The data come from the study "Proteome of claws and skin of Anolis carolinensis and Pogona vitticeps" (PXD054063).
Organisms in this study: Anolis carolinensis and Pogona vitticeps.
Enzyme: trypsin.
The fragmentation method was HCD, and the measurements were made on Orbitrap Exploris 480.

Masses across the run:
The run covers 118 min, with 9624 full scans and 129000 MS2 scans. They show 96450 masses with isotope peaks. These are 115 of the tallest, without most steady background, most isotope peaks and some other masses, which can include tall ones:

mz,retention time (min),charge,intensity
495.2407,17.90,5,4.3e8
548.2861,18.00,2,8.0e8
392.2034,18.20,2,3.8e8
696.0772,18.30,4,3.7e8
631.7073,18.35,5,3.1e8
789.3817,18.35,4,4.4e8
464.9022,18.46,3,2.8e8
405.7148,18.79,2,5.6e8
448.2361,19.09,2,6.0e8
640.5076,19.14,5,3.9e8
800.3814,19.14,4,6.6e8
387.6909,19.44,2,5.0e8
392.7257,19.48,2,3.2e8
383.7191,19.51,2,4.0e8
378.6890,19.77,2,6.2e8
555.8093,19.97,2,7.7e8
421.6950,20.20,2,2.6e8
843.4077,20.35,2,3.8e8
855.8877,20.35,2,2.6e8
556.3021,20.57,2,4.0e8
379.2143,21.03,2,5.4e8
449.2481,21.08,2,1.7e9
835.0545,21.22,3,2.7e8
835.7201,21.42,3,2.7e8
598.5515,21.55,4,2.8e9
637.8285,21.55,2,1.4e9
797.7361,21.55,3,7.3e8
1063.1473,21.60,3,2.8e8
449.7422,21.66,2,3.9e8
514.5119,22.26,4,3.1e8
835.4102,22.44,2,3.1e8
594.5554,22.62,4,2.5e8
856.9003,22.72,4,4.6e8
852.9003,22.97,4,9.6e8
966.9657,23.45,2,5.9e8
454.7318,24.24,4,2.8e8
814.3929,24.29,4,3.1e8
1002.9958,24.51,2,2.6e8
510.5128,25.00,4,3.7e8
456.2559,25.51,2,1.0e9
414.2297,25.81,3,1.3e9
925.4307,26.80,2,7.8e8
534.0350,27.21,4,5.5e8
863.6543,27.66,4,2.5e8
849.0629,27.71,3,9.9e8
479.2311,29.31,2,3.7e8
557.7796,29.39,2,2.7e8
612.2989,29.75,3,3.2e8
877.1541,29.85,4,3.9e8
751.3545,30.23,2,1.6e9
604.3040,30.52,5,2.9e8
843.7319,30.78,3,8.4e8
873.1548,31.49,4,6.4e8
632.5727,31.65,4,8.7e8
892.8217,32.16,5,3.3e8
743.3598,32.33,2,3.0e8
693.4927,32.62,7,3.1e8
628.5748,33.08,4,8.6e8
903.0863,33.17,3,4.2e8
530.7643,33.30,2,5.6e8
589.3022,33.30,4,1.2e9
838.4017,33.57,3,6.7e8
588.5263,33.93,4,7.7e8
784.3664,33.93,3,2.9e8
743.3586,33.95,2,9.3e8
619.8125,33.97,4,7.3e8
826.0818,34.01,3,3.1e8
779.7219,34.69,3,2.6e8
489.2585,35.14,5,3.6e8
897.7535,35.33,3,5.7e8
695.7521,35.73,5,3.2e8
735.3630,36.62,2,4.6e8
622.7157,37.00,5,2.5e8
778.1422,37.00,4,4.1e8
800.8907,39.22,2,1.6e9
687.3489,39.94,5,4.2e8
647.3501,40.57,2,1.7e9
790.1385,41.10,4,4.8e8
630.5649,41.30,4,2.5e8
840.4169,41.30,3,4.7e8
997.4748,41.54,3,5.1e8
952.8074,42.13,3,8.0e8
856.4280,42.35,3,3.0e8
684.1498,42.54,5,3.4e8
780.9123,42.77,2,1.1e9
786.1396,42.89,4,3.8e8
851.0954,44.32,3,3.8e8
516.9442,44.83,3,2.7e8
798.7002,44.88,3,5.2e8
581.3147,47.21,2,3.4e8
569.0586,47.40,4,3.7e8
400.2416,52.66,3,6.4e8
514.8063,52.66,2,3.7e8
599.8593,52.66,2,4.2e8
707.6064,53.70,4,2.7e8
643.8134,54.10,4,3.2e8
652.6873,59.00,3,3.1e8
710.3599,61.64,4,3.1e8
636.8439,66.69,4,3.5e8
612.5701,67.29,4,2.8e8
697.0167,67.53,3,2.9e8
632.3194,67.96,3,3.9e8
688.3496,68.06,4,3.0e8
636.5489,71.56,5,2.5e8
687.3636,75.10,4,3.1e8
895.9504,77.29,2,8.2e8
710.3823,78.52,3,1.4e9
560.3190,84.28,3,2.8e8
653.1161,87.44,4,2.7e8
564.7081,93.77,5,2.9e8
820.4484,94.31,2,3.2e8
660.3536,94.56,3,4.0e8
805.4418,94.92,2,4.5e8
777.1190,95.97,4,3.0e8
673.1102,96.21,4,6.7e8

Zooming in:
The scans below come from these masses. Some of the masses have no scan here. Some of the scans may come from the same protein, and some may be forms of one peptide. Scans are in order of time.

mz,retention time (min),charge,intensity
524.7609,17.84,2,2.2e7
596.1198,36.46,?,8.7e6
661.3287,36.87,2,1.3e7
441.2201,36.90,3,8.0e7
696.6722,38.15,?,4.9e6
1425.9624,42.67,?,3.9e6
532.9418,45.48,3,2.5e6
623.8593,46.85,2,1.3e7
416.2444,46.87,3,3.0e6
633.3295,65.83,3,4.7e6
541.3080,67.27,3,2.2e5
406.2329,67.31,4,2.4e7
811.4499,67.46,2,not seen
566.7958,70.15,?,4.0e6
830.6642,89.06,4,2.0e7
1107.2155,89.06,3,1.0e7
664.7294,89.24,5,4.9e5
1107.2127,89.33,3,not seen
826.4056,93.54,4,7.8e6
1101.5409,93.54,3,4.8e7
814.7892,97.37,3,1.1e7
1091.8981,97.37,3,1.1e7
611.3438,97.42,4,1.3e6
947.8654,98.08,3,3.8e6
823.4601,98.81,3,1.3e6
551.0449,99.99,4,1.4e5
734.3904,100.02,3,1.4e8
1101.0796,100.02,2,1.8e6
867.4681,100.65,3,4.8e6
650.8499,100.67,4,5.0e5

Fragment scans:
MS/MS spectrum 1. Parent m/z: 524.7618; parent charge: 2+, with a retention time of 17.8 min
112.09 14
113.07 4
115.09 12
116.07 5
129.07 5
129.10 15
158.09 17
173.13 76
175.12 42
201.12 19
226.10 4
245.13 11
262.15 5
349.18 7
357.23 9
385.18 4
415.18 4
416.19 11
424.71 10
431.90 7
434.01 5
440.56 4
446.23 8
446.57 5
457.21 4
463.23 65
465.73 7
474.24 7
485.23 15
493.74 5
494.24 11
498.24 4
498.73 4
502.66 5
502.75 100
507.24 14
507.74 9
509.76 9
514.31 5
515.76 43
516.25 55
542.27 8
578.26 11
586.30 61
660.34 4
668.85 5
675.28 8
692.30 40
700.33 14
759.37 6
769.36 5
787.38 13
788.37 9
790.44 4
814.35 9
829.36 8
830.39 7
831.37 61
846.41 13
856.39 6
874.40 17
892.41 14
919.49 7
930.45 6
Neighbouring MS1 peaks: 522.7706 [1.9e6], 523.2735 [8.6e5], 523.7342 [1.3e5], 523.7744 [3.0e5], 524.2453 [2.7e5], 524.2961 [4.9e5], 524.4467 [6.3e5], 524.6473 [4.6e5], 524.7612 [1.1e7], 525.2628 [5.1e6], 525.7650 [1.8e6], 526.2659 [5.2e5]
Matched peaks: 173.13 -> a2; 463.23 -> y4; 586.30 -> b5; 831.37 -> y7-NH3; 516.25 -> precursor-NH3++; 515.76 -> precursor-H2O++; 175.12 -> y1; 692.30 -> y6; 201.12 -> b2; 874.40 -> b8; 158.09 -> y1-NH3; 112.09 -> imm. R-NH3; 700.33 -> b6; 787.38 -> b7; 846.41 -> a8; 416.19 -> y7-NH3++; 245.13 -> y2-NH3; 578.26 -> y5; 424.71 -> y7++; 357.23 -> b3; 675.28 -> y6-NH3; 349.18 -> y3; 830.39 -> y7-H2O; 474.24 -> y8++; 465.73 -> y8-NH3++; 856.39 -> b8-H2O; 930.45 -> y8-NH3; 769.36 -> b7-H2O; 262.15 -> y2; 385.18 -> b7-H2O++
First choice: TVRNDNSSR 0.99

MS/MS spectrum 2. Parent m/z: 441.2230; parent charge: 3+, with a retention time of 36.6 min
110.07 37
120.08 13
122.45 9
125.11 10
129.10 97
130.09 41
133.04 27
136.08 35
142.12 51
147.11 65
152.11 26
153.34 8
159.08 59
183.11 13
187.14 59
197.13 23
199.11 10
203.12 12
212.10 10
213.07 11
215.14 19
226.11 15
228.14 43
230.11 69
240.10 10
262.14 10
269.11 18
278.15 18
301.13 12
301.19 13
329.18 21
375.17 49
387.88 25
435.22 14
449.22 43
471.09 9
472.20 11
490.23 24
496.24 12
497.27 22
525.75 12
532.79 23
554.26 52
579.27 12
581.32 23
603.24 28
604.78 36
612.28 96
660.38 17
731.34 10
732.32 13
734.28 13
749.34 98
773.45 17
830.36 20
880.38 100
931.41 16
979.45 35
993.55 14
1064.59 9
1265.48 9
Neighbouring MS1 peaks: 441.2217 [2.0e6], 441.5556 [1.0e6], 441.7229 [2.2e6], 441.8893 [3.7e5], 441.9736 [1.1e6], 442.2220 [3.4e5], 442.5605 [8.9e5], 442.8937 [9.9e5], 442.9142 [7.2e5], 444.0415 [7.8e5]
Matched peaks: 880.38 -> y7; 749.34 -> y6; 129.10 -> y1-H2O; 612.28 -> y5; 230.11 -> int. TGA; 147.11 -> y1; 159.08 -> int. TG; 187.14 -> a2; 554.26 -> y10++; 375.17 -> y6++; 228.14 -> int. GAV; 449.22 -> y4; 130.09 -> y1-NH3; 110.07 -> imm. H; 604.78 -> y11++; 136.08 -> imm. Y; 979.45 -> y8; 490.23 -> y8++; 197.13 -> b2-H2O; 329.18 -> int. TGAV; 215.14 -> b2; 269.11 -> int. MH; 278.15 -> y2; 435.22 -> precursor-H2O+++; 732.32 -> y6-NH3; 579.27 -> b11-H2O++; 525.75 -> y9++; 301.13 -> int. HY; 472.20 -> int. HYGN; 212.10 -> int. TGA-H2O
First choice: LTGAVMHYGNMK 0.90

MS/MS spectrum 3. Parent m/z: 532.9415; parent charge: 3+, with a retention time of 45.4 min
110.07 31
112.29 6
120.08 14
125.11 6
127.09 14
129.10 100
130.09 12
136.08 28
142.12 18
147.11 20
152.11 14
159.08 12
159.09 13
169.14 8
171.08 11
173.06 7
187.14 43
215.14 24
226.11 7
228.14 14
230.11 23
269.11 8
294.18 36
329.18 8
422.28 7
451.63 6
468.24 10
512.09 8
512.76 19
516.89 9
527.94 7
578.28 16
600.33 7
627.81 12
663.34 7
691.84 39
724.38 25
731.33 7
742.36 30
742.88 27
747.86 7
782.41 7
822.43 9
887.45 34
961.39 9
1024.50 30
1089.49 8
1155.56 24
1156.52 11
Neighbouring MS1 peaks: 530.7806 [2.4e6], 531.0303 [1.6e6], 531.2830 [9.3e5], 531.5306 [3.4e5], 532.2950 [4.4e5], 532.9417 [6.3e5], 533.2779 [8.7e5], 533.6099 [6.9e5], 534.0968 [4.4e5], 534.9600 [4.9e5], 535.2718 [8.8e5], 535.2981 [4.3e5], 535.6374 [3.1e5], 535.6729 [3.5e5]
Compared with scan 2, the neutral mass is about 275.16 Da heavier. Recurring here: that scan's b2 and y1. Shifted by that mass, divided by the ion's charge: that scan's y4 to 724.38 (y6 here), y5 to 887.45 (y7 here), y6 to 1024.50 (y8 here), y6++ to 512.76 (y8++ here), y7 to 1155.56 (y9 here).
Matched peaks: 129.10 -> y1-H2O; 187.14 -> a2; 691.84 -> y12++; 294.18 -> y2; 887.45 -> y7; 110.07 -> imm. H; 742.36 -> y13++; 1024.50 -> y8; 136.08 -> imm. Y; 724.38 -> y6; 215.14 -> b2; 1155.56 -> y9; 230.11 -> int. TGA; 147.11 -> y1; 512.76 -> y8++; 578.28 -> y9++; 228.14 -> int. GAV; 120.08 -> imm. F; 627.81 -> y10++; 130.09 -> y1-NH3; 159.08 -> int. TG; 269.11 -> int. MH; 329.18 -> int. TGAV; 663.34 -> y11++; 422.28 -> y3
First choice: LTGAVMHYGNMKFK 0.99

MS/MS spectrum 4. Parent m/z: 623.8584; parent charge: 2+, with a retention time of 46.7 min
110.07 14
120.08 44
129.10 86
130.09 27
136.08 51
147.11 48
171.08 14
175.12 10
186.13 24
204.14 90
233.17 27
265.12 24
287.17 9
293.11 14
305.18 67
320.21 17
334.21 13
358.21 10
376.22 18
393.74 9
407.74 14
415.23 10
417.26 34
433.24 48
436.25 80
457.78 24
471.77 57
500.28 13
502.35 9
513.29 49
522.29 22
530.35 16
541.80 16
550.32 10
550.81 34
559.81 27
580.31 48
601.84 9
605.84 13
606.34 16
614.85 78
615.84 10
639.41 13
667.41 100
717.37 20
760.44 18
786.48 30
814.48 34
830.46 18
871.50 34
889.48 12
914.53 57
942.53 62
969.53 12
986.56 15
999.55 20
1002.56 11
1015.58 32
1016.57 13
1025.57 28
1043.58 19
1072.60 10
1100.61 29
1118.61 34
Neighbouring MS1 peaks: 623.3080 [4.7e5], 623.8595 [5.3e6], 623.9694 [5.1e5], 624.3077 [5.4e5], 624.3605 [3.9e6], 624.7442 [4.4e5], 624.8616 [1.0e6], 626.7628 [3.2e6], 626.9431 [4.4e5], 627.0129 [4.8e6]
Matched peaks: 667.41 -> b5; 204.14 -> y2; 129.10 -> y1-H2O; 436.25 -> b7++; 614.85 -> precursor-H2O++; 305.18 -> y3; 942.53 -> b8; 471.77 -> b8++; 914.53 -> a8; 513.29 -> b9-H2O++; 433.24 -> y5; 580.31 -> y6; 147.11 -> y1; 120.08 -> imm. F; 814.48 -> b6; 550.81 -> b10++; 417.26 -> b3; 871.50 -> b7; 1015.58 -> a9; 786.48 -> a6; 1100.61 -> b10; 1025.57 -> b9-H2O; 130.09 -> y1-NH3; 233.17 -> a2; 186.13 -> y2-H2O; 522.29 -> b9++; 717.37 -> y7; 1043.58 -> b9; 830.46 -> y8; 376.22 -> y4; 541.80 -> b10-H2O++; 530.35 -> b4; 986.56 -> y9; 110.07 -> imm. H; 407.74 -> b6++; 334.21 -> b5++; 639.41 -> a5; 969.53 -> y9-NH3; 550.32 -> y10++; 1072.60 -> a10; 415.23 -> y5-H2O; 358.21 -> y4-H2O; 502.35 -> a4; 287.17 -> y3-H2O
First choice: FIRIHFGATGK 0.99

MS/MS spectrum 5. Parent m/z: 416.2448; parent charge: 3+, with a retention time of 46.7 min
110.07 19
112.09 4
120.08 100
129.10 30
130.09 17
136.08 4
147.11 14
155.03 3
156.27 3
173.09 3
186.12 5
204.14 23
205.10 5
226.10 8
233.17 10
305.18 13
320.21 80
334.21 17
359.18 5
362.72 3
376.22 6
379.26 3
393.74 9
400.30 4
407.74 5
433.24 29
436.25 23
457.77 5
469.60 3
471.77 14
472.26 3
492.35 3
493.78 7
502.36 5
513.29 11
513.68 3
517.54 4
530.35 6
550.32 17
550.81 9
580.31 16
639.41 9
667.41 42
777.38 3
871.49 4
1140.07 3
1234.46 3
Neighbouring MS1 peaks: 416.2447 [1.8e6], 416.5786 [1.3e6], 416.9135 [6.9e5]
The same neutral mass as scan 4, in a different charge state and at about the same time. Recurring here: scan 4's b10++, y1, y2, y3, y4, y5, y6 and y10++.
Matched peaks: 120.08 -> imm. F; 667.41 -> b5; 129.10 -> y1-H2O; 433.24 -> y5; 436.25 -> b7++; 204.14 -> y2; 110.07 -> imm. H; 130.09 -> y1-NH3; 550.32 -> y10++; 334.21 -> b5++; 580.31 -> y6; 147.11 -> y1; 471.77 -> b8++; 305.18 -> y3; 513.29 -> b9-H2O++; 233.17 -> a2; 550.81 -> b10++; 639.41 -> a5; 493.78 -> y9++; 376.22 -> y4; 530.35 -> b4; 205.10 -> int. FG; 359.18 -> y7++; 407.74 -> b6++; 186.12 -> y2-H2O; 502.36 -> a4; 871.49 -> b7; 112.09 -> imm. R-NH3; 173.09 -> int. AT
First choice: FIRIHFGATGK 0.90

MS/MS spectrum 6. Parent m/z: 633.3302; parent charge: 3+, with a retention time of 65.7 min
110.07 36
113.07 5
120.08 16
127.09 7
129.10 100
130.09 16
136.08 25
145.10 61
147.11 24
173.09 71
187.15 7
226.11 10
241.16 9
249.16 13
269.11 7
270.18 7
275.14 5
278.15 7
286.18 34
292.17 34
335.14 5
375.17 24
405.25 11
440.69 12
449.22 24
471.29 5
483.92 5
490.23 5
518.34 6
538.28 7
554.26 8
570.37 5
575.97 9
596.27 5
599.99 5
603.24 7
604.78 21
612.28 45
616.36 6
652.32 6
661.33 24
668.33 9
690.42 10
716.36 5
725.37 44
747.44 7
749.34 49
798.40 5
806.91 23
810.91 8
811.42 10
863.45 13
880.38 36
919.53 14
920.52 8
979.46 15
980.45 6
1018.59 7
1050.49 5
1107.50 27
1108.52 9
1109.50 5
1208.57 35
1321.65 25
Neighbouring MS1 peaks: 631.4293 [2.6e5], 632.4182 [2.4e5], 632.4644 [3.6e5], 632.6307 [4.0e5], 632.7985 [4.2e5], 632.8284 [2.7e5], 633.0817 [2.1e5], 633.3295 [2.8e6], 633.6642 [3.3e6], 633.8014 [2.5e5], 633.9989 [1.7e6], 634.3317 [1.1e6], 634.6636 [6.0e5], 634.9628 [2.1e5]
Relative to scan 2, the neutral mass is about 576.32 Da heavier. Shared peaks include that scan's y5, y6, y6++, y7, y8, y8++, y10++ and y11++.
Matched peaks: 129.10 -> y1-H2O; 173.09 -> b2; 145.10 -> a2; 749.34 -> y6; 612.28 -> y5; 110.07 -> imm. H; 880.38 -> y7; 1208.57 -> y11; 292.17 -> int. YK; 286.18 -> b3; 1107.50 -> y10; 136.08 -> imm. Y; 1321.65 -> y12; 661.33 -> y12++; 449.22 -> y4; 147.11 -> y1; 375.17 -> y6++; 806.91 -> y14++; 604.78 -> y11++; 130.09 -> y1-NH3; 979.46 -> y8; 919.53 -> b9; 863.45 -> y15++; 440.69 -> y7++; 405.25 -> int. IYK; 690.42 -> b6; 811.42 -> b15++ isotope; 575.97 -> y15+++; 554.26 -> y10++; 810.91 -> b15++; 1018.59 -> b10; 269.11 -> int. MH; 278.15 -> y2; 538.28 -> y14+++; 518.34 -> int. IYKL; 652.32 -> y12-H2O++; 490.23 -> y8++; 335.14 -> int. YGN; 798.40 -> y14-NH3++; 1050.49 -> y9; 596.27 -> y11-NH3++
First choice: TAIYKLTGAVMHYGNMK 0.99

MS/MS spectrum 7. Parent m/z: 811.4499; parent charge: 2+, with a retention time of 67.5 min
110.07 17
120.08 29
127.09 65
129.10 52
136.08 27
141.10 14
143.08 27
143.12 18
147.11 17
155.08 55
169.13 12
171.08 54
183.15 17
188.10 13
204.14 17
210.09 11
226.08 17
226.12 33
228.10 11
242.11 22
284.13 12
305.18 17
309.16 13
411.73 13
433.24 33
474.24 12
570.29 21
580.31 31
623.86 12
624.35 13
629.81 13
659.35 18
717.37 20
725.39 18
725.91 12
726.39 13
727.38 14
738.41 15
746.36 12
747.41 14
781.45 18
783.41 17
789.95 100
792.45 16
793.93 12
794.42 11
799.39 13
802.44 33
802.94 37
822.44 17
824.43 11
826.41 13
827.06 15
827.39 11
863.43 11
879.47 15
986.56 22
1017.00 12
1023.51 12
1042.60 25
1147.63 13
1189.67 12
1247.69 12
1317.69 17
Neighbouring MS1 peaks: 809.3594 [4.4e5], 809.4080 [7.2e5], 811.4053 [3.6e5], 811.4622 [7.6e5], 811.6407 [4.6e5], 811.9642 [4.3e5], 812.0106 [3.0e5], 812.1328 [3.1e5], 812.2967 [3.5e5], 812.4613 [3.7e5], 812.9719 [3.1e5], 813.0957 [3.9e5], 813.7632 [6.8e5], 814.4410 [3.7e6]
Compared with scan 5, this peptide measures about 375.17 Da heavier. Shared peaks include that scan's y1, y2, y3, y5 and y6. Shifted by that mass, divided by the ion's charge: that scan's b5 to 1042.60 (b8 here), b10++ to 738.41 (b13++ here).
Matched peaks: 129.10 -> y1-H2O; 802.94 -> precursor-NH3++; 433.24 -> y5; 802.44 -> precursor-H2O++; 580.31 -> y6; 120.08 -> imm. F; 1042.60 -> b8; 986.56 -> y9; 717.37 -> y7; 147.11 -> y1; 305.18 -> y3; 110.07 -> imm. H; 204.14 -> y2; 792.45 -> b6; 738.41 -> b13++; 623.86 -> y11++; 1189.67 -> b9
First choice: FGK[Carbamyl]FIRIHFGATGK 0.55; or [Carbamyl]-FGKFIRIHFGATGK 0.35
The fragments leave the site open.

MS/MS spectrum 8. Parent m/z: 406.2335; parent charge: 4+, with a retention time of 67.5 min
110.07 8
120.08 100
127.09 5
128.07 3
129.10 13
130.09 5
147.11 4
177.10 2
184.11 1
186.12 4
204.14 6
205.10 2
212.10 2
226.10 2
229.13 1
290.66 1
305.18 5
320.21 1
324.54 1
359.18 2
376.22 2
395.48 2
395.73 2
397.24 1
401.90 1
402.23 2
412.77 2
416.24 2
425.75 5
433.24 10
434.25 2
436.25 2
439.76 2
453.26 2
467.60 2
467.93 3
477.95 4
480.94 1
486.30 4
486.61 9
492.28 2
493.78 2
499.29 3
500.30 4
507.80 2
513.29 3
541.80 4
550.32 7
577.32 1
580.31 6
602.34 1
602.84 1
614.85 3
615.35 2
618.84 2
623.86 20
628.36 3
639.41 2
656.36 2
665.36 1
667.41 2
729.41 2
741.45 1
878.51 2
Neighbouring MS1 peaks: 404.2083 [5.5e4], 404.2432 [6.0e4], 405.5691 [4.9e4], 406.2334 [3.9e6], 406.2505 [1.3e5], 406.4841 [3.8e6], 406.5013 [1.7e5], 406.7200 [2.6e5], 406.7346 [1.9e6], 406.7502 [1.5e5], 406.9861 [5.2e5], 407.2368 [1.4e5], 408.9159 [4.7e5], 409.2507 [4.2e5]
Against scan 5, the neutral mass is about 375.19 Da heavier. The peaks in common include that scan's y2, y3, y4, y5, y6, y7++, y9++ and y10++.
Matched peaks: 120.08 -> imm. F; 129.10 -> y1-H2O; 433.24 -> y5; 110.07 -> imm. H; 550.32 -> y10++; 580.31 -> y6; 204.14 -> y2; 305.18 -> y3; 130.09 -> y1-NH3; 147.11 -> y1; 186.12 -> y2-H2O; 513.29 -> b8-NH3++; 614.85 -> y11-H2O++; 615.35 -> y11-NH3++; 205.10 -> b2; 416.24 -> b10+++; 376.22 -> y4; 493.78 -> y9++; 492.28 -> y13+++; 177.10 -> a2; 729.41 -> y13-NH3++; 359.18 -> y7++; 229.13 -> int. GK[Carbamyl]; 290.66 -> y6++
First choice: FGK[Carbamyl]FIRIHFGATGK 0.85; or [Carbamyl]-FGKFIRIHFGATGK 0.05
The fragments leave the site open.

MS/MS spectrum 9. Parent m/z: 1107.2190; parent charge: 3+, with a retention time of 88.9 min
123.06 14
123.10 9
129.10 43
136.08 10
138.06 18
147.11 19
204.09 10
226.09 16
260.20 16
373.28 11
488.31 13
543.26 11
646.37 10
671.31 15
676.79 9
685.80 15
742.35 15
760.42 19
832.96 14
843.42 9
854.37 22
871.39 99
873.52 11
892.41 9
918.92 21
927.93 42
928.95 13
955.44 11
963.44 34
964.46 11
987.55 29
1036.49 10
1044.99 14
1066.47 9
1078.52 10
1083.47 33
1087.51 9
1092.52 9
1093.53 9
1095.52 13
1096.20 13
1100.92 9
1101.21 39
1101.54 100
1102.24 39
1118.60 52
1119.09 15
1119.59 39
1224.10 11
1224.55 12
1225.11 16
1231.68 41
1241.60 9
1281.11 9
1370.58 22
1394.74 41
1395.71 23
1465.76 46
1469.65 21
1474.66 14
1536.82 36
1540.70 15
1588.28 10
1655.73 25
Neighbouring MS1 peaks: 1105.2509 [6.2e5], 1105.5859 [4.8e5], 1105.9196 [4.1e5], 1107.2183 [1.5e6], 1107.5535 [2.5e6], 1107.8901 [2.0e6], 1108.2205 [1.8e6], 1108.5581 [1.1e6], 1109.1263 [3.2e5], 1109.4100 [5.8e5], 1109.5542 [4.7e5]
Matched peaks: 1101.54 -> b20++; 871.39 -> b7; 1118.60 -> y10; 1465.76 -> y13; 129.10 -> y1-H2O; 927.93 -> b17++; 1394.74 -> y12; 1231.68 -> y11; 1101.21 -> precursor-H2O+++; 1119.59 -> y21++ isotope; 1536.82 -> y14; 963.44 -> b18++; 1083.47 -> b9; 987.55 -> y9; 1655.73 -> b15; 1370.58 -> b12; 854.37 -> b7-NH3; 1469.65 -> b13; 918.92 -> b17-H2O++; 760.42 -> y7; 147.11 -> y1; 260.20 -> y2; 1225.11 -> y23++; 1119.09 -> y21++; 671.31 -> b5; 742.35 -> b6; 1540.70 -> b14; 685.80 -> b12++; 1044.99 -> b19++; 832.96 -> y15++; 488.31 -> y4; 373.28 -> y3; 873.52 -> y8; 543.26 -> b4; 136.08 -> imm. Y; 646.37 -> y6; 676.79 -> b12-H2O++; 1281.11 -> y24-NH3++; 892.41 -> b16++; 1092.52 -> b20-H2O++
First choice: QREEQAEPDGTEVADKAAYLMNLNSADLLK 0.99

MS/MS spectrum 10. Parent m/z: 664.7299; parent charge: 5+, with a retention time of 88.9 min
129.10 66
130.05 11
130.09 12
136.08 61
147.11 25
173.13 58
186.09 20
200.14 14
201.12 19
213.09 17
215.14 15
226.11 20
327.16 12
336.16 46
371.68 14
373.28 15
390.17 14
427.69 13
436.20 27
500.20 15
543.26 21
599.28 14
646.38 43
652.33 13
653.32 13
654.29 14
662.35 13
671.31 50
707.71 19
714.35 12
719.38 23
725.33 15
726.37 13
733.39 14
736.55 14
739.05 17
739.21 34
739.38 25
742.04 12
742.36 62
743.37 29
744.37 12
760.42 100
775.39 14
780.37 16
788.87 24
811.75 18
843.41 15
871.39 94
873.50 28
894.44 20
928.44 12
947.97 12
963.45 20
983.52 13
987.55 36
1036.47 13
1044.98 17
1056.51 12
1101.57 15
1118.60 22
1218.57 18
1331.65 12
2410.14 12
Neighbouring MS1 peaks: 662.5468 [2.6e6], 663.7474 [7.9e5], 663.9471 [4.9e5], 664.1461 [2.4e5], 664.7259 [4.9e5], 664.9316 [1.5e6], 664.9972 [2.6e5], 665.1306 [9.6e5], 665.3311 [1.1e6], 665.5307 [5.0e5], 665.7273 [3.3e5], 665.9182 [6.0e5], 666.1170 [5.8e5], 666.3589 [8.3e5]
Same neutral mass as scan 9, at another charge and at about the same time. Shared peaks include that scan's b19++, y1, y3, y6, y7, y8, y9 and y10.
Matched peaks: 760.42 -> y7; 871.39 -> b7; 129.10 -> y1-H2O; 742.36 -> b6; 136.08 -> imm. Y; 671.31 -> b5; 336.16 -> b5++; 646.38 -> y6; 987.55 -> y9; 873.50 -> y8; 436.20 -> b7++; 147.11 -> y1; 1118.60 -> y10; 543.26 -> b4; 963.45 -> b18++; 213.09 -> int. PD; 1044.98 -> b19++; 725.33 -> b6-NH3; 1101.57 -> y10-NH3; 500.20 -> int. PDGTE; 373.28 -> y3; 733.39 -> y13++; 371.68 -> b6++; 200.14 -> int. KA; 654.29 -> b5-NH3; 1036.47 -> b19-NH3++; 327.16 -> b5-H2O++; 130.09 -> y1-NH3
First choice: QREEQAEPDGTEVADKAAYLMNLNSADLLK 0.90

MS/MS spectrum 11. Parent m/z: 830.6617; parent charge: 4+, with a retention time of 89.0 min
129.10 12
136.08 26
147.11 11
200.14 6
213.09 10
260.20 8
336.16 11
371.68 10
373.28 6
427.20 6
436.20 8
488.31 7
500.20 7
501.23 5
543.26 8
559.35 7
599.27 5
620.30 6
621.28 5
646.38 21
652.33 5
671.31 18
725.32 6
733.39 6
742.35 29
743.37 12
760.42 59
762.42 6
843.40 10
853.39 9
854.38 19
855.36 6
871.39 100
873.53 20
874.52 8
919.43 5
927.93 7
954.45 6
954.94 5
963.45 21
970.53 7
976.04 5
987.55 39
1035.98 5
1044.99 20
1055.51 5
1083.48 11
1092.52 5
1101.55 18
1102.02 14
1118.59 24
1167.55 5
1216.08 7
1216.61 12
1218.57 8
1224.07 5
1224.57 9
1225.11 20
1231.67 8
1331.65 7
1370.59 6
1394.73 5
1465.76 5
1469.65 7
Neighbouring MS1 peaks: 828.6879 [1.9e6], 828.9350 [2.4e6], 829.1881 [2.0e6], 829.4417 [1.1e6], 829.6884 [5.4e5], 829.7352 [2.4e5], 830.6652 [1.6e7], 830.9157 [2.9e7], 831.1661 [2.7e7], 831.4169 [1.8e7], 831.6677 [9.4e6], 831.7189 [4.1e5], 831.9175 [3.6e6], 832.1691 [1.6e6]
The same neutral mass as scan 10, in a different charge state and at about the same time. The peaks in common include that scan's b19++, y1, y3, y6, y7, y9, y10 and y13++.
Matched peaks: 871.39 -> b7; 760.42 -> y7; 987.55 -> y9; 742.35 -> b6; 136.08 -> imm. Y; 1118.59 -> y10; 963.45 -> b18++; 646.38 -> y6; 1044.99 -> b19++; 1225.11 -> y23++; 854.38 -> b7-NH3; 671.31 -> b5; 129.10 -> y1-H2O; 1216.61 -> y23-NH3++; 147.11 -> y1; 1083.48 -> b9; 336.16 -> b5++; 843.40 -> a7; 213.09 -> int. PD; 371.68 -> b6++; 853.39 -> b7-H2O; 1224.57 -> b22++ isotope; 260.20 -> y2; 1231.67 -> y11; 436.20 -> b7++; 543.26 -> b4; 927.93 -> b17++; 970.53 -> y9-NH3; 559.35 -> y5; 1469.65 -> b13; 488.31 -> y4; 500.20 -> int. PDGTE; 1370.59 -> b12; 200.14 -> int. KA; 733.39 -> y13++; 373.28 -> y3; 427.20 -> b7-H2O++; 725.32 -> b6-NH3; 954.45 -> b18-H2O++; 599.27 -> int. PDGTEV; 954.94 -> b18-NH3++; 1224.07 -> b22++; 621.28 -> b11++; 1394.73 -> y12; 1092.52 -> b20-H2O++; 1465.76 -> y13; 1035.98 -> b19-H2O++
First choice: QREEQAEPDGTEVADKAAYLMNLNSADLLK 0.99

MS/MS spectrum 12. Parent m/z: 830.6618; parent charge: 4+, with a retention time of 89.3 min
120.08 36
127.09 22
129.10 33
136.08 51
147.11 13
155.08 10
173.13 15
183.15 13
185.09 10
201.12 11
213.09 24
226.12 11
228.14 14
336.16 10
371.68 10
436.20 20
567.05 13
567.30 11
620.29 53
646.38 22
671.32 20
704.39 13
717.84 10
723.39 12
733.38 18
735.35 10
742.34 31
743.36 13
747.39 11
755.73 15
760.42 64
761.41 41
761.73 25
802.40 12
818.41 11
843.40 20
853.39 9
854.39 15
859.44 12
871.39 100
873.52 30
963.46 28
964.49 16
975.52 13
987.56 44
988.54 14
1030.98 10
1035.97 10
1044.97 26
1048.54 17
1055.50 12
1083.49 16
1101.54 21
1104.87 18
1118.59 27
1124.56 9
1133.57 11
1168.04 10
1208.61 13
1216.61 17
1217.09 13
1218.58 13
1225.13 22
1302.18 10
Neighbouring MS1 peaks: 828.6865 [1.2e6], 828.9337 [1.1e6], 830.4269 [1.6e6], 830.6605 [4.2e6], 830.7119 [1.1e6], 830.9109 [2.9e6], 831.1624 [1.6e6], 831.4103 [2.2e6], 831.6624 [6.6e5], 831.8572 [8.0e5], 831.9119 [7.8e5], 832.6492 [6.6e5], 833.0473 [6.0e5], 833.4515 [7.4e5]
The same precursor as scan 11 and at about the same time. The peaks in common include scan 11's b19++, y1, y6, y7, y9, y10, y13++ and y23++.
Matched peaks: 871.39 -> b7; 760.42 -> y7; 136.08 -> imm. Y; 987.56 -> y9; 129.10 -> y1-H2O; 742.34 -> b6; 873.52 -> y8; 963.46 -> b18++; 1118.59 -> y10; 1044.97 -> b19++; 213.09 -> int. PD; 1225.13 -> y23++; 646.38 -> y6; 1101.54 -> b20++; 671.32 -> b5; 436.20 -> b7++; 843.40 -> a7; 733.38 -> y13++; 1216.61 -> y23-NH3++; 1083.49 -> b9; 228.14 -> int. NL; 147.11 -> y1; 975.52 -> y18++; 336.16 -> b5++; 371.68 -> b6++; 185.09 -> int. PD-CO; 1035.97 -> b19-H2O++; 853.39 -> b7-H2O
First choice: QREEQAEPDGTEVADKAAYLMNLNSADLLK 0.90

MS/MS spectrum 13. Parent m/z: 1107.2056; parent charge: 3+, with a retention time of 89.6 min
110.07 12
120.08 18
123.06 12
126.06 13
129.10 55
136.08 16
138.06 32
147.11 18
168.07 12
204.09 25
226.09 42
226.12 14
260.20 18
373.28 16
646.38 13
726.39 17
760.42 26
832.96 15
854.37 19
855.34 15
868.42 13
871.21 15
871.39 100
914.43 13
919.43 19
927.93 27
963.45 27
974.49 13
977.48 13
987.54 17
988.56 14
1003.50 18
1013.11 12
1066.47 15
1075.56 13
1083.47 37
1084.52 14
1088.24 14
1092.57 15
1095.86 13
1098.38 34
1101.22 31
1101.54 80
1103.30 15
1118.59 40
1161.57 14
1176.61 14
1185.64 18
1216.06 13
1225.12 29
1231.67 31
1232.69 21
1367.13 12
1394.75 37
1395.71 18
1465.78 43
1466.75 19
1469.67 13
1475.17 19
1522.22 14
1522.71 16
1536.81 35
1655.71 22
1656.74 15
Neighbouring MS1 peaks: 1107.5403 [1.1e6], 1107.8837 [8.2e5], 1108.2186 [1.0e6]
The same neutral mass as scan 10, in a different charge state. Shared peaks include that scan's b7, b18++, y1, y3, y6, y7, y9 and y10.
Matched peaks: 871.39 -> b7; 1101.54 -> precursor-NH3+++; 129.10 -> y1-H2O; 1465.78 -> y13; 1118.59 -> y10; 1394.75 -> y12; 1083.47 -> b9; 1536.81 -> y14; 1231.67 -> y11; 1101.22 -> precursor-H2O+++; 1225.12 -> y23++; 927.93 -> b17++; 963.45 -> b18++; 760.42 -> y7; 1655.71 -> b15; 854.37 -> b7-NH3; 919.43 -> b17-NH3++; 147.11 -> y1; 260.20 -> y2; 987.54 -> y9; 136.08 -> imm. Y; 373.28 -> y3; 1522.71 -> b14-H2O; 832.96 -> y15++; 1176.61 -> y22++; 1522.22 -> b28-NH3++; 646.38 -> y6; 1469.67 -> b13
First choice: QREEQAEPDGTEVADKAAYLMNLNSADLLK 0.90

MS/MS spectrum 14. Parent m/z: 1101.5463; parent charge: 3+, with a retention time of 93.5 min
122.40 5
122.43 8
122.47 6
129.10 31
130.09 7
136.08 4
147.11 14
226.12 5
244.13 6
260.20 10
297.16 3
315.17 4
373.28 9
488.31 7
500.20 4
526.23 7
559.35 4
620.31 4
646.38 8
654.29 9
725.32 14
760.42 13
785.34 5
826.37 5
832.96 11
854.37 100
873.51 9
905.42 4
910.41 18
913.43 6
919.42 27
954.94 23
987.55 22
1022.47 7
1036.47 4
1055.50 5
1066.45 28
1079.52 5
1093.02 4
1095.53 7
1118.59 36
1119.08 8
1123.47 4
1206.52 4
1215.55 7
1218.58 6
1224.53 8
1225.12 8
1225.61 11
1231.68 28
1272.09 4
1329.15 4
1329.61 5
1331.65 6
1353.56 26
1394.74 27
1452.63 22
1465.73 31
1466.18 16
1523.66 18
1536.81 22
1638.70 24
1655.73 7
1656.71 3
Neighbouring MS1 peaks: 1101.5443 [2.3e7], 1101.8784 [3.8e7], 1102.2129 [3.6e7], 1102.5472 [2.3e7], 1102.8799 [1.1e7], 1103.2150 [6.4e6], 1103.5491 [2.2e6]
Relative to scan 13, the neutral mass is about 16.98 Da lighter. The peaks in common include scan 13's y7, y9, y10, y11, y12, y14, y15++ and y23++.
Matched peaks: 854.37 -> b7; 1118.59 -> y10; 129.10 -> y1-H2O; 1066.45 -> b9; 1231.68 -> y11; 919.42 -> b17++; 1394.74 -> y12; 1353.56 -> b12; 1638.70 -> b15; 954.94 -> b18++; 987.55 -> y9; 1452.63 -> b13; 1536.81 -> y14; 1523.66 -> b14; 910.41 -> b17-H2O++; 725.32 -> b6; 147.11 -> y1; 760.42 -> y7; 832.96 -> y15++; 260.20 -> y2; 873.51 -> y8; 654.29 -> b5; 373.28 -> y3; 1224.53 -> b11; 1225.12 -> y23++; 1119.08 -> y21++; 646.38 -> y6; 1095.53 -> precursor-H2O+++; 488.31 -> y4; 1215.55 -> b22++; 130.09 -> y1-NH3; 526.23 -> b4; 244.13 -> int. DK; 826.37 -> a7; 500.20 -> int. PDGTE; 315.17 -> int. ADK; 136.08 -> imm. Y; 1123.47 -> b10; 1093.02 -> b20++; 1036.47 -> b19++; 1272.09 -> b23++; 559.35 -> y5
First choice: [Gln->pyro-Glu]-QREEQAEPDGTEVADKAAYLMNLNSADLLK 0.90

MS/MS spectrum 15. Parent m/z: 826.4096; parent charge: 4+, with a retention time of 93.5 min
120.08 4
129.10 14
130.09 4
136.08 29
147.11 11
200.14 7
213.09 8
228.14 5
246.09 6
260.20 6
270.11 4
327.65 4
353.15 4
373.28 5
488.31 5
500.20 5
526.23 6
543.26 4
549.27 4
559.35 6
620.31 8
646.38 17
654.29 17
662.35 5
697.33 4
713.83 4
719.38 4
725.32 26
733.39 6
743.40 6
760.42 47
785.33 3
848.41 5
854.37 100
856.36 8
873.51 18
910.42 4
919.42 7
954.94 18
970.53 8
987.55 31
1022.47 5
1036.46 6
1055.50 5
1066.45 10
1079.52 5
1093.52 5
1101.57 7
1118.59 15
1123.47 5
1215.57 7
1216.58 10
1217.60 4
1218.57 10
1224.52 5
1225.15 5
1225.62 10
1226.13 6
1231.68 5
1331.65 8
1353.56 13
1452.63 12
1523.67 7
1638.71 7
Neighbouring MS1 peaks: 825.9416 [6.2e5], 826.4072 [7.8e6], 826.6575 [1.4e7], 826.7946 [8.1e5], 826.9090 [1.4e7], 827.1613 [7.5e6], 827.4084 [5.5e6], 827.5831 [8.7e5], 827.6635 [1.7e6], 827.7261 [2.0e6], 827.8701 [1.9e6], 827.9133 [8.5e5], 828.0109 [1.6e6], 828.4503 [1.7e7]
The same neutral mass as scan 14, in a different charge state and at about the same time. Shared peaks include that scan's y4, y5, y6, y7, y8, y9, y10 and y11.
Matched peaks: 854.37 -> b7; 760.42 -> y7; 987.55 -> y9; 136.08 -> imm. Y; 725.32 -> b6; 954.94 -> b18++; 873.51 -> y8; 646.38 -> y6; 654.29 -> b5; 1118.59 -> y10; 129.10 -> y1-H2O; 1353.56 -> b12; 1452.63 -> b13; 147.11 -> y1; 1066.45 -> b9; 213.09 -> int. PD; 970.53 -> y9-NH3; 1523.67 -> b14; 1101.57 -> y10-NH3; 1638.71 -> b15; 919.42 -> b17++; 200.14 -> int. KA; 733.39 -> y13++; 526.23 -> b4; 743.40 -> y7-NH3; 1036.46 -> b19++; 260.20 -> y2; 559.35 -> y5; 246.09 -> int. MN; 488.31 -> y4; 373.28 -> y3; 1224.52 -> b11; 1231.68 -> y11; 228.14 -> int. NL; 500.20 -> int. PDGTE; 1123.47 -> b10; 697.33 -> a6; 270.11 -> int. PDG; 130.09 -> y1-NH3; 327.65 -> b5++; 910.42 -> b17-H2O++; 543.26 -> int. REEQ
First choice: [Gln->pyro-Glu]-QREEQAEPDGTEVADKAAYLMNLNSADLLK 0.99

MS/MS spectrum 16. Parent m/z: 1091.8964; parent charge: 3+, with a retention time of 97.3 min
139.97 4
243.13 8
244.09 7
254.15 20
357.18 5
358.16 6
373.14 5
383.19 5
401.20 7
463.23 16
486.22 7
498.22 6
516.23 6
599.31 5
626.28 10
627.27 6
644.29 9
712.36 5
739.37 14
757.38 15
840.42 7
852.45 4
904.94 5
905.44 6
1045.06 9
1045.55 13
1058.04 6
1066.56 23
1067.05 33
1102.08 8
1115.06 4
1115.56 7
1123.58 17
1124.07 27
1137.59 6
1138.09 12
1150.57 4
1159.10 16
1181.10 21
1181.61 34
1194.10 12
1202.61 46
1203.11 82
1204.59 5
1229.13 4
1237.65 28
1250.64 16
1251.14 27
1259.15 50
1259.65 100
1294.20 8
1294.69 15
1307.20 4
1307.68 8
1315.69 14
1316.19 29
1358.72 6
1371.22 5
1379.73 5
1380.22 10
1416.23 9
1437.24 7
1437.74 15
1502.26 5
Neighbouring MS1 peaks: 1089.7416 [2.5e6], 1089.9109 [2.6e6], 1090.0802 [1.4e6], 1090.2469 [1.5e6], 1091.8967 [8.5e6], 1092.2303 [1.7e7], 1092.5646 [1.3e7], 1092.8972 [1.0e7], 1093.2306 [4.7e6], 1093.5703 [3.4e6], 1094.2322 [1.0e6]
Matched peaks: no ion series assigned
First choice: no confident match

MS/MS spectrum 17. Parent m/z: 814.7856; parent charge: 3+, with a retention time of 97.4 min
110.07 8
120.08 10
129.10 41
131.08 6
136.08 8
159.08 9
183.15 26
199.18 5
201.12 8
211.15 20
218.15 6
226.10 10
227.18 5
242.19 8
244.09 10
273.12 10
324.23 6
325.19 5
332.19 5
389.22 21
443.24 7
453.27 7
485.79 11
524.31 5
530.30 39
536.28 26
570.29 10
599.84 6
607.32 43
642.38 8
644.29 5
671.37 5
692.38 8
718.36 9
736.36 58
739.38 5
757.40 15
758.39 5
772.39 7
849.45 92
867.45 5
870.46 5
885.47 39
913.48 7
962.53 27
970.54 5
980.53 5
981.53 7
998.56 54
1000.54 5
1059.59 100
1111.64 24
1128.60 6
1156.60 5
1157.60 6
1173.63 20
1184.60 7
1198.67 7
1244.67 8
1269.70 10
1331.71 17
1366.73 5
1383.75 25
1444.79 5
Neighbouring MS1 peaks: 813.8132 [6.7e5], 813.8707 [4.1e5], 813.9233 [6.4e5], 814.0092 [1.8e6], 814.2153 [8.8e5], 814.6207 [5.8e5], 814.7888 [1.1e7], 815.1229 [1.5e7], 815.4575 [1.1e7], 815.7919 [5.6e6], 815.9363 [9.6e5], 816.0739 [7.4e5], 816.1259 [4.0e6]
Matched peaks: 1059.59 -> y10; 849.45 -> y8; 736.36 -> y7; 998.56 -> b9; 607.32 -> y6; 129.10 -> y1-H2O; 885.47 -> b8; 530.30 -> y10++; 962.53 -> y9; 183.15 -> int. PL-CO; 536.28 -> y5; 1383.75 -> b13; 1111.64 -> b10; 389.22 -> y4; 1173.63 -> y11; 211.15 -> int. PL; 1331.71 -> y13; 1269.70 -> b12; 244.09 -> int. DQ; 120.08 -> imm. F; 273.12 -> int. SAN; 159.08 -> int. GT; 718.36 -> y7-H2O; 242.19 -> b2; 642.38 -> b6; 692.38 -> b13++; 201.12 -> y2-NH3; 1244.67 -> y12; 443.24 -> b8++; 1198.67 -> b11; 981.53 -> b9-NH3; 453.27 -> int. PLLE; 1157.60 -> y11-NH3 isotope; 324.23 -> int. PLL; 599.84 -> b11++; 218.15 -> y2; 131.08 -> int. GT-CO; 1366.73 -> b13-NH3; 524.31 -> int. PLLEA; 1156.60 -> y11-NH3; 227.18 -> int. II; 332.19 -> y3; 325.19 -> int. NPL; 1444.79 -> y14; 199.18 -> int. II-CO
First choice: LKGTLEDQIISANPLLEAFGNAK 0.50; or IKGTLEDQIISANPLLEAFGNAK 0.50
The I/L forms fit the peaks equally well.

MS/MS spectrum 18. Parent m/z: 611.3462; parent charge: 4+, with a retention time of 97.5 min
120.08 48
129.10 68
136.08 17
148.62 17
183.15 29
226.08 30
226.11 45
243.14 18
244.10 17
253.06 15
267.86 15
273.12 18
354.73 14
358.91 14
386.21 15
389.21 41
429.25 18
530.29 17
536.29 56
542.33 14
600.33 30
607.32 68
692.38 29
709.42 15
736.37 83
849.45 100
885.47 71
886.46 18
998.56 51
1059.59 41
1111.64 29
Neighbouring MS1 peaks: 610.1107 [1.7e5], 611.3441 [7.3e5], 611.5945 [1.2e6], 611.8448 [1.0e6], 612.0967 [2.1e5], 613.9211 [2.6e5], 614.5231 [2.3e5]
Matched peaks: 849.45 -> y8; 736.37 -> y7; 885.47 -> b8; 607.32 -> y6; 129.10 -> y1-H2O; 536.29 -> y5; 998.56 -> b9; 120.08 -> imm. F; 1059.59 -> y10; 389.21 -> y4; 692.38 -> b13++; 1111.64 -> b10; 243.14 -> int. LE; 273.12 -> int. SAN; 244.10 -> int. DQ; 530.29 -> y10++
First choice: LKGTLEDQIISANPLLEAFGNAK 0.45; or IKGTLEDQIISANPLLEAFGNAK 0.45
The I/L forms fit the peaks equally well.

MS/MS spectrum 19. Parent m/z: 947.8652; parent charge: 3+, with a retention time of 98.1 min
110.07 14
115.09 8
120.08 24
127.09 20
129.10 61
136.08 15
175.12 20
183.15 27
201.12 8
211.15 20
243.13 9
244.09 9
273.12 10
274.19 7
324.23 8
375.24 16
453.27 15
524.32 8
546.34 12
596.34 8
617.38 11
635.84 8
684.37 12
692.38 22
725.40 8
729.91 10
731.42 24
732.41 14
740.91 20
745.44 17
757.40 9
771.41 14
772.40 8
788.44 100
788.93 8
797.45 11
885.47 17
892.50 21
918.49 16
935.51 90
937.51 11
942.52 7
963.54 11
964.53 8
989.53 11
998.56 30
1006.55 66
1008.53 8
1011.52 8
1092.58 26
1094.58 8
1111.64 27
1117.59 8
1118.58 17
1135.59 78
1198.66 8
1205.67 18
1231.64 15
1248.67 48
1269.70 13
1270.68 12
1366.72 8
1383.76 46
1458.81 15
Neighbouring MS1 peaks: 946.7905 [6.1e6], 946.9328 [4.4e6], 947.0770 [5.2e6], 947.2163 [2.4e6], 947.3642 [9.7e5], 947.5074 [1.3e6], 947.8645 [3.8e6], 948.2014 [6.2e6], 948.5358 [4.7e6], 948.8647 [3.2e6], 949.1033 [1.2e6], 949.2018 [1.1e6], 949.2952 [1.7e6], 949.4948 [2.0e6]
Matched peaks: 788.44 -> y7; 935.51 -> y8; 1135.59 -> y10; 1006.55 -> y9; 1248.67 -> y11; 1383.76 -> b13; 998.56 -> b9; 183.15 -> int. PL-CO; 1111.64 -> b10; 731.42 -> y6; 120.08 -> imm. F; 692.38 -> b13++; 175.12 -> y1; 211.15 -> int. PL; 740.91 -> b14++; 885.47 -> b8; 375.24 -> y3; 918.49 -> y8-NH3; 453.27 -> int. PLLE; 1231.64 -> y11-NH3; 1458.81 -> y13; 771.41 -> y7-NH3; 1269.70 -> b12; 546.34 -> y4; 989.53 -> y9-NH3; 797.45 -> b15++; 617.38 -> y5; 273.12 -> int. SAN; 729.91 -> y13++; 244.09 -> int. DQ; 243.13 -> int. LE; 1366.72 -> b13-NH3; 324.23 -> int. PLL; 788.93 -> b15-NH3++; 1117.59 -> y10-H2O; 201.12 -> int. IS; 274.19 -> y2
First choice: LKGTLEDQIISANPLLEAFGNAK[Carbamyl]TVR 0.45; or IKGTLEDQIISANPLLEAFGNAK[Carbamyl]TVR 0.45
The I/L forms fit the peaks equally well.

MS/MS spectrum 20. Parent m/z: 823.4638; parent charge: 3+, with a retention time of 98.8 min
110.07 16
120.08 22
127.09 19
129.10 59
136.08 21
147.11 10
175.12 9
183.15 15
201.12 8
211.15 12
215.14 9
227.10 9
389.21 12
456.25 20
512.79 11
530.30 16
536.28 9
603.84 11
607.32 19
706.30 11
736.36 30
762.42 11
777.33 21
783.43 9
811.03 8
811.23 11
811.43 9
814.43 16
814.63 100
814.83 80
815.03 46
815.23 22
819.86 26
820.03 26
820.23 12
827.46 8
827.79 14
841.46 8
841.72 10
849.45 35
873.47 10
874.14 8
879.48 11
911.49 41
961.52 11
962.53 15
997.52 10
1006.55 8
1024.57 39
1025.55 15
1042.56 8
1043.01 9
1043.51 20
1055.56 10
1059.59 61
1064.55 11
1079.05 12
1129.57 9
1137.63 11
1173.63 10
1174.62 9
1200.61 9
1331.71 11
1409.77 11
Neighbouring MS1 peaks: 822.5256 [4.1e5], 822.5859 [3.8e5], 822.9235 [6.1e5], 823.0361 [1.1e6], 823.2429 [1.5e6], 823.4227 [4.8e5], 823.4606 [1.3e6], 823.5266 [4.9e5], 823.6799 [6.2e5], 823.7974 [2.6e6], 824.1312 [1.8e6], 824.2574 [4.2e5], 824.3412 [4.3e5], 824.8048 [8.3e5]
Matched peaks: 1059.59 -> y10; 129.10 -> y1-H2O; 911.49 -> b8; 1024.57 -> b9; 849.45 -> y8; 736.36 -> y7; 120.08 -> imm. F; 456.25 -> b8++; 607.32 -> y6; 530.30 -> y10++; 962.53 -> y9; 389.21 -> y4; 603.84 -> b11-H2O++; 1331.71 -> y13; 512.79 -> b9++; 1409.77 -> b13; 147.11 -> y1; 1173.63 -> y11; 783.43 -> b7; 536.28 -> y5; 1042.56 -> y10-NH3; 201.12 -> y2-NH3
First choice: [Delta:H(2)C(2)]-LKGTLEDQIISANPLLEAFGNAK 0.40; or [Delta:H(2)C(2)]-IKGTLEDQIISANPLLEAFGNAK 0.40
The I/L forms fit the peaks equally well.

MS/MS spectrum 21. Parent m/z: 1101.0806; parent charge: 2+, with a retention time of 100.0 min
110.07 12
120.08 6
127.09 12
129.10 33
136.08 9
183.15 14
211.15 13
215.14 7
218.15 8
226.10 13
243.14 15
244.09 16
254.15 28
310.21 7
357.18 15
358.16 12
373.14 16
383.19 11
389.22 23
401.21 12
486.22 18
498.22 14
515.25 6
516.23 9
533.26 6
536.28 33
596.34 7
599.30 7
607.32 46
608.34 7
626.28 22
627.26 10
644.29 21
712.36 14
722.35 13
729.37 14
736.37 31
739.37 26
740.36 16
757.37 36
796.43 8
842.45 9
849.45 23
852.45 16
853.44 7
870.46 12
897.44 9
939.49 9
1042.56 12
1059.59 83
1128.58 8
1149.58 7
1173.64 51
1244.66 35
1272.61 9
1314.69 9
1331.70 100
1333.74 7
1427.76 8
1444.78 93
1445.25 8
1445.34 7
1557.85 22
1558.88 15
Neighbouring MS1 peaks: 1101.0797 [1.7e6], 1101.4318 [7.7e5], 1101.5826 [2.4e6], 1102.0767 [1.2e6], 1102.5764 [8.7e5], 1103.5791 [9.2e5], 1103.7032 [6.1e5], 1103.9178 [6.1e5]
Matched peaks: 1331.70 -> y13; 1444.78 -> y14; 1059.59 -> y10; 1173.64 -> y11; 607.32 -> y6; 757.37 -> b7; 1244.66 -> y12; 129.10 -> y1-H2O; 536.28 -> y5; 736.37 -> y7; 254.15 -> b3-H2O; 739.37 -> b7-H2O; 849.45 -> y8; 389.22 -> y4; 626.28 -> b6-H2O; 1557.85 -> y15; 644.29 -> b6; 486.22 -> int. LEDQ; 373.14 -> int. EDQ; 244.09 -> int. DQ; 852.45 -> b8-H2O; 357.18 -> int. DQI; 243.14 -> int. LE; 498.22 -> b5-H2O; 183.15 -> int. PL-CO; 211.15 -> int. PL; 1042.56 -> y10-NH3; 401.21 -> b4; 358.16 -> int. LED; 870.46 -> b8; 383.19 -> b4-H2O; 627.26 -> b6-NH3; 939.49 -> b9-H2O; 516.23 -> b5; 218.15 -> y2; 1427.76 -> y14-NH3; 215.14 -> int. TL; 853.44 -> b8-NH3; 120.08 -> imm. F
First choice: GTLEDQIISANPLLEAFGNAK 0.99

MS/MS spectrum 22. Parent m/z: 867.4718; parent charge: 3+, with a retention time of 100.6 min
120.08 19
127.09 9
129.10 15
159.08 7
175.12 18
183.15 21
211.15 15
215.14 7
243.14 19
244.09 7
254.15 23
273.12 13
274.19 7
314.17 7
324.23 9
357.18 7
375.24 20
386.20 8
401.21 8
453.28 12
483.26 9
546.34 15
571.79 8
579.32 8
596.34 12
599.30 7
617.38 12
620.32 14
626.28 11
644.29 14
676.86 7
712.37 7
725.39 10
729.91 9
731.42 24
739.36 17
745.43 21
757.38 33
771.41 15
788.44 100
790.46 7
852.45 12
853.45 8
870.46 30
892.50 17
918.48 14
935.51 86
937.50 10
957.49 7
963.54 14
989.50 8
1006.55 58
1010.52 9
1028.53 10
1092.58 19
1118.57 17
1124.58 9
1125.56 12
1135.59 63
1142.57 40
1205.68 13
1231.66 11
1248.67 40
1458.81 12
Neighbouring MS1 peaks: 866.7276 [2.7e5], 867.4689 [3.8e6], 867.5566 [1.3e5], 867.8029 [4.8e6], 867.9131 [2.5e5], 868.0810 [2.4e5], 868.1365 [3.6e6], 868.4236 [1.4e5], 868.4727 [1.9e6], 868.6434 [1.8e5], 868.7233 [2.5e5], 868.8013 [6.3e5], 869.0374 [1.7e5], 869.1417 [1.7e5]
Against scan 21, this peptide measures about 399.25 Da heavier. The peaks in common include that scan's b4, b6, b7 and b8. Shifted by that mass: that scan's y6 to 1006.55 (y9 here), y8 to 1248.67 (y11 here), y10 to 1458.81 (y13 here).
Matched peaks: 788.44 -> y7; 935.51 -> y8; 1135.59 -> y10; 1006.55 -> y9; 1248.67 -> y11; 1142.57 -> b11; 757.38 -> b7; 870.46 -> b8; 731.42 -> y6; 254.15 -> b3-H2O; 183.15 -> int. PL-CO; 375.24 -> y3; 120.08 -> imm. F; 243.14 -> int. LE; 175.12 -> y1; 1118.57 -> y10-NH3; 739.36 -> b7-H2O; 771.41 -> y7-NH3; 211.15 -> int. PL; 546.34 -> y4; 918.48 -> y8-NH3; 644.29 -> b6; 273.12 -> int. SAN; 453.28 -> int. PLLE; 1125.56 -> b11-NH3; 617.38 -> y5; 852.45 -> b8-H2O; 1458.81 -> y13; 626.28 -> b6-H2O; 1231.66 -> y11-NH3; 1028.53 -> b10; 324.23 -> int. PLL; 729.91 -> y13++; 1010.52 -> b10-H2O; 401.21 -> b4; 386.20 -> int. ISAN; 244.09 -> int. DQ; 159.08 -> b2; 215.14 -> int. TL; 274.19 -> y2; 314.17 -> int. LEA; 357.18 -> int. DQI; 957.49 -> b9
First choice: GTLEDQIISANPLLEAFGNAK[Carbamyl]TVR 0.90

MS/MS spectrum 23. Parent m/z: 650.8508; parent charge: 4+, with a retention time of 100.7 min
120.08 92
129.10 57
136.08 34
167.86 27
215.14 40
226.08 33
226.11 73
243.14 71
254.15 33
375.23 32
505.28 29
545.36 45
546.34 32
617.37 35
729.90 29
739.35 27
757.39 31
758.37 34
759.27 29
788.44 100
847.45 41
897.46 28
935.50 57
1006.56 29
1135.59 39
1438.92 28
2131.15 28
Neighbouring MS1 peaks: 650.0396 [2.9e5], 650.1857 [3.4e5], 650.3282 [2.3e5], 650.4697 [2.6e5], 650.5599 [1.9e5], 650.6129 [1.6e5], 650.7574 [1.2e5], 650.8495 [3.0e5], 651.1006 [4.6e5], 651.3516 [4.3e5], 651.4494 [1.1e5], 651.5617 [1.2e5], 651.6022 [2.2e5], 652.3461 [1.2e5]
Matched peaks: 788.44 -> y7; 120.08 -> imm. F; 243.14 -> int. LE; 935.50 -> y8; 215.14 -> int. TL; 1135.59 -> y10; 617.37 -> y5; 254.15 -> b3-H2O; 375.23 -> y3; 546.34 -> y4; 1006.56 -> y9; 729.90 -> y13++; 739.35 -> b7-H2O
First choice: GTLEDQIISANPLLEAFGNAK[Carbamyl]TVR 0.40

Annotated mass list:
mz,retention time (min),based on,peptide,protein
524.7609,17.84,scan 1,TVRNDNSSR,Myosin-4-like (A0ABM5FMB9)
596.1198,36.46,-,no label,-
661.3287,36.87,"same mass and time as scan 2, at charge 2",LTGAVMHYGNMK,Myosin-4-like (A0ABM5FMB9)
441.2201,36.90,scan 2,LTGAVMHYGNMK,Myosin-4-like (A0ABM5FMB9)
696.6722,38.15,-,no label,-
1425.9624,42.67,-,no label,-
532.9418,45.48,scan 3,LTGAVMHYGNMKFK,Myosin-4-like (A0ABM5FMB9)
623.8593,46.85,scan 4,FIRIHFGATGK,Myosin-4-like (A0ABM5FMB9)
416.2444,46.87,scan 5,FIRIHFGATGK,Myosin-4-like (A0ABM5FMB9)
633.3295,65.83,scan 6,TAIYKLTGAVMHYGNMK,Myosin-4-like (A0ABM5FMB9)
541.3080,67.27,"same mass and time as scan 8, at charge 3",FGK[Carbamyl]FIRIHFGATGK (site uncertain),Myosin-4-like (A0ABM5FMB9)
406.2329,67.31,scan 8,FGK[Carbamyl]FIRIHFGATGK (site uncertain),Myosin-4-like (A0ABM5FMB9)
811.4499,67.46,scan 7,FGK[Carbamyl]FIRIHFGATGK (site uncertain),Myosin-4-like (A0ABM5FMB9)
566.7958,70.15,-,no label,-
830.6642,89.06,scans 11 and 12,QREEQAEPDGTEVADKAAYLMNLNSADLLK,Myosin-4-like (A0ABM5FMB9)
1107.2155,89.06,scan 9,QREEQAEPDGTEVADKAAYLMNLNSADLLK,Myosin-4-like (A0ABM5FMB9)
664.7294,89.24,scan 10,QREEQAEPDGTEVADKAAYLMNLNSADLLK,Myosin-4-like (A0ABM5FMB9)
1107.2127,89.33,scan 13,QREEQAEPDGTEVADKAAYLMNLNSADLLK,Myosin-4-like (A0ABM5FMB9)
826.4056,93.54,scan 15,[Gln->pyro-Glu]-QREEQAEPDGTEVADKAAYLMNLNSADLLK,Myosin-4-like (A0ABM5FMB9)
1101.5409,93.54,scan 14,[Gln->pyro-Glu]-QREEQAEPDGTEVADKAAYLMNLNSADLLK,Myosin-4-like (A0ABM5FMB9)
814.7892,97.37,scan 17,LKGTLEDQIISANPLLEAFGNAK (I or L uncertain),Myosin-4-like (A0ABM5FMB9)
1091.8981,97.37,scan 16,no label,-
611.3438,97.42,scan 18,LKGTLEDQIISANPLLEAFGNAK (I or L uncertain),Myosin-4-like (A0ABM5FMB9)
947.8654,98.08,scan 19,LKGTLEDQIISANPLLEAFGNAK[Carbamyl]TVR (I or L uncertain),Myosin-4-like (A0ABM5FMB9)
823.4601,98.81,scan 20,[Delta:H(2)C(2)]-LKGTLEDQIISANPLLEAFGNAK (I or L uncertain),Myosin-4-like (A0ABM5FMB9)
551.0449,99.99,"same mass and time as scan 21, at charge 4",GTLEDQIISANPLLEAFGNAK,Myosin-4-like (A0ABM5FMB9)
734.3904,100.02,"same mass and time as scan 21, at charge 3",GTLEDQIISANPLLEAFGNAK,Myosin-4-like (A0ABM5FMB9)
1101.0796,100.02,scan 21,GTLEDQIISANPLLEAFGNAK,Myosin-4-like (A0ABM5FMB9)
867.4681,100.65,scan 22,GTLEDQIISANPLLEAFGNAK[Carbamyl]TVR,Myosin-4-like (A0ABM5FMB9)
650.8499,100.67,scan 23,GTLEDQIISANPLLEAFGNAK[Carbamyl]TVR (only a guess),"Myosin-4-like (A0ABM5FMB9), if the peptide is right"

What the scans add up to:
- Scans 1, 2, 3, 4, 5, 6, 7, 8, 9, 10, 11, 12, 13, 14, 15, 17, 18, 19, 20, 21 and 22: 11 peptides of Myosin-4-like (LOC110075058, A0ABM5FMB9). These scans cover residues 216-261, 351-369 and 372-401 of its 1936 residues. Scan 23 may belong here too.